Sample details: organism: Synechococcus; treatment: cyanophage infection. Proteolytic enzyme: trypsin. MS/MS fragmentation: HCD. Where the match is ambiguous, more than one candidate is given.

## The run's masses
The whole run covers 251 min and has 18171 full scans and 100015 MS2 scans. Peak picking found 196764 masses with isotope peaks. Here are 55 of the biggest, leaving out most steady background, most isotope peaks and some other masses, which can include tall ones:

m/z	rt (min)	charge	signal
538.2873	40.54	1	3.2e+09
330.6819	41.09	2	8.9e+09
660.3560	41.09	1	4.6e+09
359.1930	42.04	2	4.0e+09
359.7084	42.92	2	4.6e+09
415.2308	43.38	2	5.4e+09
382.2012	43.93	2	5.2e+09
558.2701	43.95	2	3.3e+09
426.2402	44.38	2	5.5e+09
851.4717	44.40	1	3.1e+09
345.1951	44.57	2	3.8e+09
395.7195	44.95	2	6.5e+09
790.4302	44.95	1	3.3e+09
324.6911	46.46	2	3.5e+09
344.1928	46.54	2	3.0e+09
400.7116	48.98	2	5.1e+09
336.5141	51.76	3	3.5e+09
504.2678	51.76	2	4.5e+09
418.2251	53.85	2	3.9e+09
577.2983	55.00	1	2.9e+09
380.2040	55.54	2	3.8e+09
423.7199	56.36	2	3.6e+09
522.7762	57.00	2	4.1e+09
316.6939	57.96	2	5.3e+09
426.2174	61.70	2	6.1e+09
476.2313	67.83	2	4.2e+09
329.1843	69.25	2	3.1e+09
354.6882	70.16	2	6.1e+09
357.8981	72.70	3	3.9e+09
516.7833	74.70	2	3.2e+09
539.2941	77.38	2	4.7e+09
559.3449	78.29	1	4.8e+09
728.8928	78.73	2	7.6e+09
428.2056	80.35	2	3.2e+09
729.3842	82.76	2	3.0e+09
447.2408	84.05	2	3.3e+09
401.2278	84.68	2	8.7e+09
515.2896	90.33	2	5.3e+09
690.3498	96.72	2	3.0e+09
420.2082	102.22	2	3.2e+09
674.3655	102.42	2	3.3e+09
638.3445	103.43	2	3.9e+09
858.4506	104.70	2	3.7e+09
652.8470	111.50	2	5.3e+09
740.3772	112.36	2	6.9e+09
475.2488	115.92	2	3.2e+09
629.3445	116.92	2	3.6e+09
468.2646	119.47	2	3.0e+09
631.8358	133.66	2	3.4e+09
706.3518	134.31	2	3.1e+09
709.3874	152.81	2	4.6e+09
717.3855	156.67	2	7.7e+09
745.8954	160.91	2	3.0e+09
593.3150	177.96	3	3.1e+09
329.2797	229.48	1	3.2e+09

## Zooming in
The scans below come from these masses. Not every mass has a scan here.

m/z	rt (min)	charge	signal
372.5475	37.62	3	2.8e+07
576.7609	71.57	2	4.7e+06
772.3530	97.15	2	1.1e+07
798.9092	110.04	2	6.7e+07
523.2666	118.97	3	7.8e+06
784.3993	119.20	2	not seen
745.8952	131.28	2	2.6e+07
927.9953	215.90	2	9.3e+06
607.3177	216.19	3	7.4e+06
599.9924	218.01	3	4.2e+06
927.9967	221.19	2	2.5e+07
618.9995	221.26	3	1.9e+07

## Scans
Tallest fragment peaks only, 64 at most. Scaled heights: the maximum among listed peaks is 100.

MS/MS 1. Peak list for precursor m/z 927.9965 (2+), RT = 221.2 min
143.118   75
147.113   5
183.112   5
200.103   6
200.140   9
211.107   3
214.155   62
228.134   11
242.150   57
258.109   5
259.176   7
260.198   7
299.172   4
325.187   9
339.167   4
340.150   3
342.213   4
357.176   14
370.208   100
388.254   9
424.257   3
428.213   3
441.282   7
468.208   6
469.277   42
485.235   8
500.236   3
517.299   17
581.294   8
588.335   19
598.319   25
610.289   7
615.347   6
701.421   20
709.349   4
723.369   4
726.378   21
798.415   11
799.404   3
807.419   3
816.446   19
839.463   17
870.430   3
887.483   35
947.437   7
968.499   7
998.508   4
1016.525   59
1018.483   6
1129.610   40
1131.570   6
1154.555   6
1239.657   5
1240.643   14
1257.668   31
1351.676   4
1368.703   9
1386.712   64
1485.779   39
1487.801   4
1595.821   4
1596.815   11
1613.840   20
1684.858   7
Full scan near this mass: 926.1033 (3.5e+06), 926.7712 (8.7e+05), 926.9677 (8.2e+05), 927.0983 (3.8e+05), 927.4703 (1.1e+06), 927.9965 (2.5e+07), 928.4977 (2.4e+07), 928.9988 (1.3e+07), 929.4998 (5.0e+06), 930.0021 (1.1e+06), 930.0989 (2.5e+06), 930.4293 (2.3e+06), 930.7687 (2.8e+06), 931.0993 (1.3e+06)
Peak assignments: 147.113 -> y1 +K, 260.198 -> y2 +L, 388.254 -> y3 +Q, 517.299 -> y4 +E, 588.335 -> y5 +A, 701.421 -> y6 +L, 816.446 -> y7 +D, 887.483 -> y8 +A, 1016.525 -> y9 +E, 1129.610 -> y10 +L, 1257.668 -> y11 +Q, 1386.712 -> y12 +E, 1485.779 -> y13 +V, 1613.840 -> y14 +Q, 807.419 -> y14 2+, 242.150 -> b2 +[+57.0215]-LA, 370.208 -> b3 +Q, 469.277 -> b4 +V, 598.319 -> b5 +E, 726.378 -> b6 +Q, 839.463 -> b7 +L, 968.499 -> b8 +E, 998.508 -> y9-H2O, 1239.657 -> y11-H2O, 1240.643 -> y11-NH3, 1368.703 -> y12-H2O, 1596.815 -> y14-NH3, 798.415 -> y14-H2O 2+, 581.294 -> b5-NH3, 709.349 -> b6-NH3, 143.118 -> a1, 214.155 -> a2, 342.213 -> a3, 441.282 -> a4, 200.103 -> int AQ, 200.140 -> int QV-CO, 228.134 -> int QV, 258.109 -> int EQ, 299.172 -> int AQV, 339.167 -> int QVE-H2O, 357.176 -> int QVE, 428.213 -> int AQVE, 485.235 -> int QVEQ, 500.236 -> int EQLE
Ranked matches:
- [+57.0215]-LAQVEQLEADLAEQLK	65%

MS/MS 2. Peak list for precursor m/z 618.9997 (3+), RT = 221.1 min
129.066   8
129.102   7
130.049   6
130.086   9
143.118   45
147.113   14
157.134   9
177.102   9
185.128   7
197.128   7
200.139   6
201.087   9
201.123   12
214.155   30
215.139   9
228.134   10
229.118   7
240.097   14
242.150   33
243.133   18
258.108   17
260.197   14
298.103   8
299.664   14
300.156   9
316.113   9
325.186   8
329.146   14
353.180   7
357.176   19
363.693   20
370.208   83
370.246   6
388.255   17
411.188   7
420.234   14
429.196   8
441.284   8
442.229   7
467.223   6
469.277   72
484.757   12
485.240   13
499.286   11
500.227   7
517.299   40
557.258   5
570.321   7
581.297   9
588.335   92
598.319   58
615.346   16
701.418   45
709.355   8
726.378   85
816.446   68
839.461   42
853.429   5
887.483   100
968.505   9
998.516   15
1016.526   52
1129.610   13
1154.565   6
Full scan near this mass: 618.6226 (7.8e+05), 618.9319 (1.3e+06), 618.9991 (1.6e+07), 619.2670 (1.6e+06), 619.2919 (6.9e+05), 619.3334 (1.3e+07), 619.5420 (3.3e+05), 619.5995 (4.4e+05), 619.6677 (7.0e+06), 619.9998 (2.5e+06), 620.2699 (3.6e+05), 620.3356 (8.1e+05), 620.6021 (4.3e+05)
Peak assignments: 147.113 -> y1 +K, 260.197 -> y2 +L, 388.255 -> y3 +Q, 517.299 -> y4 +E, 588.335 -> y5 +A, 701.418 -> y6 +L, 816.446 -> y7 +D, 887.483 -> y8 +A, 1016.526 -> y9 +E, 1129.610 -> y10 +L, 242.150 -> b2 +[+57.0215]-LA, 370.208 -> b3 +Q, 469.277 -> b4 +V, 598.319 -> b5 +E, 726.378 -> b6 +Q, 839.461 -> b7 +L, 968.505 -> b8 +E, 1154.565 -> b10 +AD, 129.102 -> y1-H2O, 130.086 -> y1-NH3, 370.246 -> y3-H2O, 499.286 -> y4-H2O, 570.321 -> y5-H2O, 998.516 -> y9-H2O, 353.180 -> b3-NH3, 581.297 -> b5-NH3, 709.355 -> b6-NH3, 143.118 -> a1, 214.155 -> a2, 441.284 -> a4, 157.134 -> int LA-CO, 185.128 -> int LA, 200.139 -> int QV-CO, 201.087 -> int EA, 201.123 -> int VE-CO, 215.139 -> int LE-CO, 228.134 -> int QV, 229.118 -> int VE, 240.097 -> int EQ-H2O, 243.133 -> int LE, 258.108 -> int EQ, 298.103 -> int EAD-H2O, 300.156 -> int ADL, 316.113 -> int EAD, 329.146 -> int AEQ, 357.176 -> int QVE, 429.196 -> int LEAD, 442.229 -> int QLEA
Ranked matches:
- [+57.0215]-LAQVEQLEADLAEQLK	60%

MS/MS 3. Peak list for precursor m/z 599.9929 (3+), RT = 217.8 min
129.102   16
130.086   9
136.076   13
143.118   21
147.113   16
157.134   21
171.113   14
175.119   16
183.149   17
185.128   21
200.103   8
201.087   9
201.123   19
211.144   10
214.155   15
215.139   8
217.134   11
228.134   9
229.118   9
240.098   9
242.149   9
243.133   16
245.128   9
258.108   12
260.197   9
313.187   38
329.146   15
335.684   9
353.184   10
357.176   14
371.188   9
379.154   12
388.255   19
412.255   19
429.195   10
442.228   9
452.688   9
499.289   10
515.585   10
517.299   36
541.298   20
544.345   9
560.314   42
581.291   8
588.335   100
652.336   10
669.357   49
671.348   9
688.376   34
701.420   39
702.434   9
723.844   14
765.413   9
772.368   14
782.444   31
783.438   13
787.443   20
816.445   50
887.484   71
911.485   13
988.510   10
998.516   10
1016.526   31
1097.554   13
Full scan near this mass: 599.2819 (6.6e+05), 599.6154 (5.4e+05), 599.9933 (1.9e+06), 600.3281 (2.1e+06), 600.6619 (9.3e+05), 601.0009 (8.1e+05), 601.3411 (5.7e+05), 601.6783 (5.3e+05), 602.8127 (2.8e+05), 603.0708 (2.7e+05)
Peak assignments: 147.113 -> y1 +K, 260.197 -> y2 +L, 388.255 -> y3 +Q, 517.299 -> y4 +E, 588.335 -> y5 +A, 701.420 -> y6 +L, 816.445 -> y7 +D, 887.484 -> y8 +A, 1016.526 -> y9 +E, 185.128 -> b2 +LA, 313.187 -> b3 +Q, 412.255 -> b4 +V, 541.298 -> b5 +E, 669.357 -> b6 +Q, 782.444 -> b7 +L, 911.485 -> b8 +E, 1097.554 -> b10 +AD, 129.102 -> y1-H2O, 130.086 -> y1-NH3, 499.289 -> y4-H2O, 998.516 -> y9-H2O, 652.336 -> b6-NH3, 765.413 -> b7-NH3, 157.134 -> a2, 200.103 -> int AQ, 201.087 -> int EA, 201.123 -> int VE-CO, 214.155 -> int QL-CO, 215.139 -> int LE-CO, 228.134 -> int QV, 229.118 -> int VE, 240.098 -> int EQ-H2O, 242.149 -> int QL, 243.133 -> int LE, 258.108 -> int EQ, 329.146 -> int AEQ, 357.176 -> int QVE, 429.195 -> int LEAD, 442.228 -> int QLEA
Ranked matches:
- LAQVEQLEADLAEQLK	99%

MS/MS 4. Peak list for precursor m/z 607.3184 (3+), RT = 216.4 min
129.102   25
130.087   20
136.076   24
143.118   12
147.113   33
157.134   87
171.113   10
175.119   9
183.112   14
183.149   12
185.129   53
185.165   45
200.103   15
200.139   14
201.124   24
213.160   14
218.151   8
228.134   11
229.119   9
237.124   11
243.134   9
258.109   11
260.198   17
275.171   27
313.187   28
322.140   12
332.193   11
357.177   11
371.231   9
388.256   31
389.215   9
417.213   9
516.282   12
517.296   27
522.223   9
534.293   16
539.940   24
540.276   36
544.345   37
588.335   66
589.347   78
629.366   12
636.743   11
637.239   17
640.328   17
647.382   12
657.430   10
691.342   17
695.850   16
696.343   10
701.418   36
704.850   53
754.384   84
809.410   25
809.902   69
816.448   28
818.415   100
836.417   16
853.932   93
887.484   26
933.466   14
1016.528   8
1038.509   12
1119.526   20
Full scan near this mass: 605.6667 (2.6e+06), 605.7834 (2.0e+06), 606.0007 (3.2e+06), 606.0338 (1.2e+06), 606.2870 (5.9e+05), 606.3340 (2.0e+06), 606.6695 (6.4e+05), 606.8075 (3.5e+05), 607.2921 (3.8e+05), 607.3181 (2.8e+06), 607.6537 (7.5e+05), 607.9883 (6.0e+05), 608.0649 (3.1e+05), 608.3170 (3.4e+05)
Relative to scan 3, the neutral mass is about 21.98 Da heavier. Shared peaks include that scan's y1, y2, y3, y4, y5, y6, y7 and y8. Shifted by that mass: that scan's b8 to 933.466, b10 to 1119.526, y9 to 1038.509.
Peak assignments: 147.113 -> y1 +K, 260.198 -> y2 +L, 388.256 -> y3 +Q, 517.296 -> y4 +E, 588.335 -> y5 +A, 701.418 -> y6 +L, 816.448 -> y7 +D, 887.484 -> y8 +A, 1038.509 -> y9 +E[+21.9819], 640.328 -> y11 2+ +QL, 704.850 -> y12 2+ +E, 754.384 -> y13 2+ +V, 818.415 -> y14 2+ +Q, 853.932 -> y15 2+ +A, 185.129 -> b2 +LA, 313.187 -> b3 +Q, 933.466 -> b8, 1119.526 -> b10 +AD, 129.102 -> y1-H2O, 130.087 -> y1-NH3, 371.231 -> y3-NH3, 695.850 -> y12-H2O 2+, 696.343 -> y12-NH3 2+, 809.410 -> y14-H2O 2+, 809.902 -> y14-NH3 2+, 157.134 -> a2, 200.103 -> int AQ, 200.139 -> int QV-CO, 201.124 -> int VE-CO, 228.134 -> int QV, 229.119 -> int VE, 258.109 -> int EQ, 357.177 -> int QVE
Ranked matches:
- LAQVEQLEADLAEQLK plus a sodium ion in place of a proton (+21.982 Da), site not determined	90%

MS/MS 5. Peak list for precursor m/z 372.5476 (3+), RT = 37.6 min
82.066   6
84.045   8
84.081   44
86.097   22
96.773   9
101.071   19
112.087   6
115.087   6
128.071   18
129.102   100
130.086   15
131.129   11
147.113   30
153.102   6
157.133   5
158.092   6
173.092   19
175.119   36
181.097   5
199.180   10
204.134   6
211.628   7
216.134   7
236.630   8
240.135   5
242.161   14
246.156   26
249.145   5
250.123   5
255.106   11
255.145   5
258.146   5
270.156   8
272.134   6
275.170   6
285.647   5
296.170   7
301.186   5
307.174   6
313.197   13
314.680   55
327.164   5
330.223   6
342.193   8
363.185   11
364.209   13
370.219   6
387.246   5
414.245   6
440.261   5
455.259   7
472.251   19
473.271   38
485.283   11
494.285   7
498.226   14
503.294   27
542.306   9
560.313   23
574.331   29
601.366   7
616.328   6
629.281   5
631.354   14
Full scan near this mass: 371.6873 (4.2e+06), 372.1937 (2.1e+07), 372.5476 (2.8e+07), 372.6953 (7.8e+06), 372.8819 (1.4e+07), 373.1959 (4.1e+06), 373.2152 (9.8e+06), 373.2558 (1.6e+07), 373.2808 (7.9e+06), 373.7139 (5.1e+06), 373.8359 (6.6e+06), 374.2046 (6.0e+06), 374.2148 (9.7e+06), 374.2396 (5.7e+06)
Peak assignments: 175.119 -> y1 +R, 503.294 -> y4 +SLQ, 574.331 -> y5 +A, 542.306 -> b5, 307.174 -> b6 2+ +A, 158.092 -> y1-NH3, 485.283 -> y4-H2O, 84.045 -> Imm-Q-NH3, 86.097 -> Imm-L/I, 101.071 -> Imm-Q, 112.087 -> Imm-R-NH3
Ranked matches:
- [+57.0215]-SAAVRASLQR	35%

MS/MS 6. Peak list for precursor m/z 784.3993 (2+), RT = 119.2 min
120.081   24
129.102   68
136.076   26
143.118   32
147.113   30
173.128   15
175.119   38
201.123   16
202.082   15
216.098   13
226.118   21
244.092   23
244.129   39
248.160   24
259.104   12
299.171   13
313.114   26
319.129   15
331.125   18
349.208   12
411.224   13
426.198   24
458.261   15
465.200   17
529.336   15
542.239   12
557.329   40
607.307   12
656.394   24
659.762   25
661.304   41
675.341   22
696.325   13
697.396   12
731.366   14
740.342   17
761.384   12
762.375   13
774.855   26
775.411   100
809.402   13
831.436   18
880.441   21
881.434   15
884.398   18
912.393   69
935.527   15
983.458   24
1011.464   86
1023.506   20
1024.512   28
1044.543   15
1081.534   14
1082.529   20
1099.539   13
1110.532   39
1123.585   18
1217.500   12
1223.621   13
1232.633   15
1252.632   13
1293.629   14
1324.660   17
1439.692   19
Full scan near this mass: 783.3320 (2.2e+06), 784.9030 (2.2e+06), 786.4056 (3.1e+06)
Peak assignments: 147.113 -> y1 +K, 248.160 -> y2 +T, 349.208 -> y3 +T, 740.342 -> y6 +DT[+27.9949]F, 912.393 -> y8 +GD, 1011.464 -> y9 +V, 1110.532 -> y10 +V, 1223.621 -> y11 +L, 1324.660 -> y12 +T, 1439.692 -> y13 +D, 244.129 -> b2 +KD, 458.261 -> b4 +TL, 557.329 -> b5 +V, 656.394 -> b6 +V, 129.102 -> y1-H2O, 607.307 -> y5-H2O, 226.118 -> b2-H2O, 529.336 -> a5, 120.081 -> Imm-F
Ranked matches:
- KDTLVVGDDT[+27.9949]FTTK	85%

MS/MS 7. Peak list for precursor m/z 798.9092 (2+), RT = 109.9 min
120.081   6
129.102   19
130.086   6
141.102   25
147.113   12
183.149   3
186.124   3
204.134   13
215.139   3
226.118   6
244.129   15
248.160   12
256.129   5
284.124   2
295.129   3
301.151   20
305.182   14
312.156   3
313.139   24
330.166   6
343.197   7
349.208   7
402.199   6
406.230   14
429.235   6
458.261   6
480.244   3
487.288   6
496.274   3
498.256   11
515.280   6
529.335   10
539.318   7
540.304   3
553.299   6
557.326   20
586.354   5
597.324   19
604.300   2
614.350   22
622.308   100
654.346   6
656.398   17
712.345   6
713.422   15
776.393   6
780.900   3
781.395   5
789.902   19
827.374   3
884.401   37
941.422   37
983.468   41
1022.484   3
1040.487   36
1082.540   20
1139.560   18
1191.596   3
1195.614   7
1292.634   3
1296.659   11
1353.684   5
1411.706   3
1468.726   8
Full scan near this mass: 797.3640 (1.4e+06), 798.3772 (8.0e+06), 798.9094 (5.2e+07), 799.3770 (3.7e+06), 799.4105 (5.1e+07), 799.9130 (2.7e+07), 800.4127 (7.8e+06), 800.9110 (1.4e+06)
Relative to scan 6, this peptide measures about 29.02 Da heavier. Recurring here: that scan's y1, y2 and y3.
Peak assignments: 147.113 -> y1 +K, 248.160 -> y2 +T, 349.208 -> y3 +T, 496.274 -> y4 +F, 597.324 -> y5 +T, 712.345 -> y6 +D, 827.374 -> y7 +D, 884.401 -> y8 +G, 983.468 -> y9 +V, 1082.540 -> y10 +V, 1195.614 -> y11 +L, 1296.659 -> y12 +T, 1411.706 -> y13 +D, 186.124 -> b1 +[+57.0215]-K, 301.151 -> b2 +D, 402.199 -> b3 +T, 515.280 -> b4 +L, 614.350 -> b5 +V, 713.422 -> b6 +V, 129.102 -> y1-H2O, 130.086 -> y1-NH3, 284.124 -> b2-NH3, 498.256 -> b4-NH3, 487.288 -> a4, 586.354 -> a5, 789.902 -> precursor-H2O 2+, 312.156 -> int DTL-H2O, 330.166 -> int DTL, 429.235 -> int DTLV, 120.081 -> Imm-F
Ranked matches:
- [+57.0215]-KDTLVVGDDTFTTK	60%
- KD[+57.0215]TLVVGDDTFTTK	5%

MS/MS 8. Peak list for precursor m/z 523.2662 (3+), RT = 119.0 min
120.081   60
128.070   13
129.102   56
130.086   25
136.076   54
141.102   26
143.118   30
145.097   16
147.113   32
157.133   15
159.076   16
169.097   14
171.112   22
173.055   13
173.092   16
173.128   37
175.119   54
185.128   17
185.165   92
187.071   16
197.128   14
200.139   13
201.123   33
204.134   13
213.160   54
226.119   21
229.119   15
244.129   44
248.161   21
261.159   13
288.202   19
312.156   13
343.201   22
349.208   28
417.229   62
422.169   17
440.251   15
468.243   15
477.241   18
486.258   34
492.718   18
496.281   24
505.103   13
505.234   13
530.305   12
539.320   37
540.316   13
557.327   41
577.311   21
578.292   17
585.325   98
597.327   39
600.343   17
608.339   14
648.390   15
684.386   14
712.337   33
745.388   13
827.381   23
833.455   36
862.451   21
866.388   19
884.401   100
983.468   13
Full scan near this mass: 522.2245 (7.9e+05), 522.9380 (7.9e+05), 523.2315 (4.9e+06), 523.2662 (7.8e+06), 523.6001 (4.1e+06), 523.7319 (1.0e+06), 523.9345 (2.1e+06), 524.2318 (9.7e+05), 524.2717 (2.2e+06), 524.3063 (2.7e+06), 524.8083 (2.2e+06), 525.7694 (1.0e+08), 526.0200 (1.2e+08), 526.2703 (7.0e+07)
Same neutral mass as scan 6, at another charge and at about the same time. A modification may sit on another residue here, which would move the fragments between the two sites. Recurring here: that scan's b2, y1, y2 and y3.
Peak assignments: 147.113 -> y1 +K, 248.161 -> y2 +T, 349.208 -> y3 +T, 496.281 -> y4 +F, 597.327 -> y5 +T, 827.381 -> y7 +DD, 884.401 -> y8 +G, 983.468 -> y9 +V, 244.129 -> b2 +KD, 486.258 -> b4 +T[+27.9949]L, 585.325 -> b5 +V, 684.386 -> b6 +V, 129.102 -> y1-H2O, 130.086 -> y1-NH3, 866.388 -> y8-H2O, 226.119 -> b2-H2O, 468.243 -> b4-H2O, 557.327 -> a5, 120.081 -> Imm-F
Ranked matches:
- KDT[+27.9949]LVVGDDTFTTK	80%

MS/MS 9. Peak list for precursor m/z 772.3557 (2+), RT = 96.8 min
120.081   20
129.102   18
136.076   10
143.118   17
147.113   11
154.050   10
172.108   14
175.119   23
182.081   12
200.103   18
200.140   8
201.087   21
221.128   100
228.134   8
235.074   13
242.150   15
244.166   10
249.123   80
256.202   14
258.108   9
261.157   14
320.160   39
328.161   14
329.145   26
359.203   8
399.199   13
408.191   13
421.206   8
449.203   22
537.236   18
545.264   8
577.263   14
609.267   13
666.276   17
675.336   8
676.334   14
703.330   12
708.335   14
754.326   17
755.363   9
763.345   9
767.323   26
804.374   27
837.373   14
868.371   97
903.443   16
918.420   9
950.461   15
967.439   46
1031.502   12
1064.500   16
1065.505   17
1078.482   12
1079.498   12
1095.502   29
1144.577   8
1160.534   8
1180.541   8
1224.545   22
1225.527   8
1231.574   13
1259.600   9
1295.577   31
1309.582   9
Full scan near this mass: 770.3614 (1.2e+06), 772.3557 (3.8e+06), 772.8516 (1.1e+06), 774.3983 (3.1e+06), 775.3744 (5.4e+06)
Peak assignments: 147.113 -> y1 +K, 261.157 -> y2 +N, 408.191 -> y3 +M[+15.9949], 537.236 -> y4 +E, 666.276 -> y5 +E, 767.323 -> y6 +T, 868.371 -> y7 +T, 967.439 -> y8 +V, 1095.502 -> y9 +Q, 1224.545 -> y10 +E, 1295.577 -> y11 +A, 249.123 -> b2 +TF, 320.160 -> b3 +A, 449.203 -> b4 +E, 577.263 -> b5 +Q, 676.334 -> b6 +V, 129.102 -> y1-H2O, 703.330 -> y6-CH4SO, 804.374 -> y7-CH4SO, 903.443 -> y8-CH4SO, 1031.502 -> y9-CH4SO, 1078.482 -> y9-NH3, 1231.574 -> y11-CH4SO, 221.128 -> a2, 421.206 -> a4, 763.345 -> precursor-H2O 2+, 200.140 -> int QV-CO, 201.087 -> int AE, 228.134 -> int QV, 258.108 -> int EQ, 329.145 -> int AEQ, 120.081 -> Imm-F
Ranked matches:
- TFAEQVTTEEM[+15.9949]NK	90%

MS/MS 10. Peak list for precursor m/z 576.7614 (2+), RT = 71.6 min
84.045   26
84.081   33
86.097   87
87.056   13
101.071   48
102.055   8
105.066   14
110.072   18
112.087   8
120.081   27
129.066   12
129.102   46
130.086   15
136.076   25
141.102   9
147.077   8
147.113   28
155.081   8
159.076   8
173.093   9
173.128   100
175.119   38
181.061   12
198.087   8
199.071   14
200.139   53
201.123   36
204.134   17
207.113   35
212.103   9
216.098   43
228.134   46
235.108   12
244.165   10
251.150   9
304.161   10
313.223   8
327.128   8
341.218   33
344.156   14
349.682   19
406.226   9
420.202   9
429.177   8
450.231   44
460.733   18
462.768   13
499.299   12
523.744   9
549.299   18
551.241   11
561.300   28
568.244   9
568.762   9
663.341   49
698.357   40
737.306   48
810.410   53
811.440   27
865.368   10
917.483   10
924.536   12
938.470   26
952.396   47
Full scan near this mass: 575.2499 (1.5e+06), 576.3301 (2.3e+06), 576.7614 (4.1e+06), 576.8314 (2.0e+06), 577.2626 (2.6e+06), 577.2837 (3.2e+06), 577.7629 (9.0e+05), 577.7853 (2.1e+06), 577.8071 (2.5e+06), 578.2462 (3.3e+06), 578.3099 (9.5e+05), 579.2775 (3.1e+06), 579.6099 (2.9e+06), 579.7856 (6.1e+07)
Peak assignments: 175.119 -> y1 +R, 420.202 -> y3 +MN, 551.241 -> y4 +M, 737.306 -> y6 +GE, 865.368 -> y7 +Q, 952.396 -> y8 +S, 201.123 -> b2 +SI, 173.128 -> a2, 568.244 -> precursor-NH3 2+, 84.045 -> Imm-E-H2O, 86.097 -> Imm-L/I, 87.056 -> Imm-N, 101.071 -> Imm-Q, 102.055 -> Imm-E, 112.087 -> Imm-R-NH3
Ranked matches:
- SISQGEMMNR	99%
Looks chimeric with: TNQFNVSTSR (2+), giving 216.098 -> b2, 344.156 -> b3, 450.231 -> y4, 549.299 -> y5, 663.341 -> y6, 810.410 -> y7, 938.470 -> y8

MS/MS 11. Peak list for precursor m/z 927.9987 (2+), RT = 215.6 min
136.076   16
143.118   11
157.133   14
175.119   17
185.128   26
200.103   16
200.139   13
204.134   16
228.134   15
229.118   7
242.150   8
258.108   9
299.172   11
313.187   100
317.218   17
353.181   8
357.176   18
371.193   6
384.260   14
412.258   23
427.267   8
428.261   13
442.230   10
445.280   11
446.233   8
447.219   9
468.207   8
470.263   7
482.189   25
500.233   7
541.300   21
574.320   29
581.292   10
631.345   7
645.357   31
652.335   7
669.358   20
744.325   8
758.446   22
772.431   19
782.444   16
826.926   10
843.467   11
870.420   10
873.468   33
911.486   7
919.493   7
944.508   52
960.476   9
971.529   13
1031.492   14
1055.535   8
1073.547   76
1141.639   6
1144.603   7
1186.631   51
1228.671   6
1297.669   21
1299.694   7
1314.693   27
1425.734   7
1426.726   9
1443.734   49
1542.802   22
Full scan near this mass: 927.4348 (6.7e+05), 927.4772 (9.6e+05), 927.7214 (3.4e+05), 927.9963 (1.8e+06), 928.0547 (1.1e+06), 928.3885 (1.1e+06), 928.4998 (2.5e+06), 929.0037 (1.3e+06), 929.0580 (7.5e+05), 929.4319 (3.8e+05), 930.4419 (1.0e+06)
Peak assignments: -
Ranked matches: unassigned

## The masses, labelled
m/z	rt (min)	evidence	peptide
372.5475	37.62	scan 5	[+57.0215]-SAAVRASLQR (only a guess)
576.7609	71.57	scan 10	SISQGEMMNR
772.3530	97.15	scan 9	TFAEQVTTEEM[+15.9949]NK
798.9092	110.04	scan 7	[+57.0215]-KDTLVVGDDTFTTK (uncertain)
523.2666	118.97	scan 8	KDT[+27.9949]LVVGDDTFTTK (uncertain)
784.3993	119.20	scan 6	KDTLVVGDDT[+27.9949]FTTK
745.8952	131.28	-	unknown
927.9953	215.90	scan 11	unknown
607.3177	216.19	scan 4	LAQVEQLEADLAEQLK plus a sodium ion in place of a proton (+21.982 Da), site not determined
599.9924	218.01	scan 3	LAQVEQLEADLAEQLK
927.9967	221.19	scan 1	[+57.0215]-LAQVEQLEADLAEQLK (uncertain)
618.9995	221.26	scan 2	[+57.0215]-LAQVEQLEADLAEQLK (uncertain)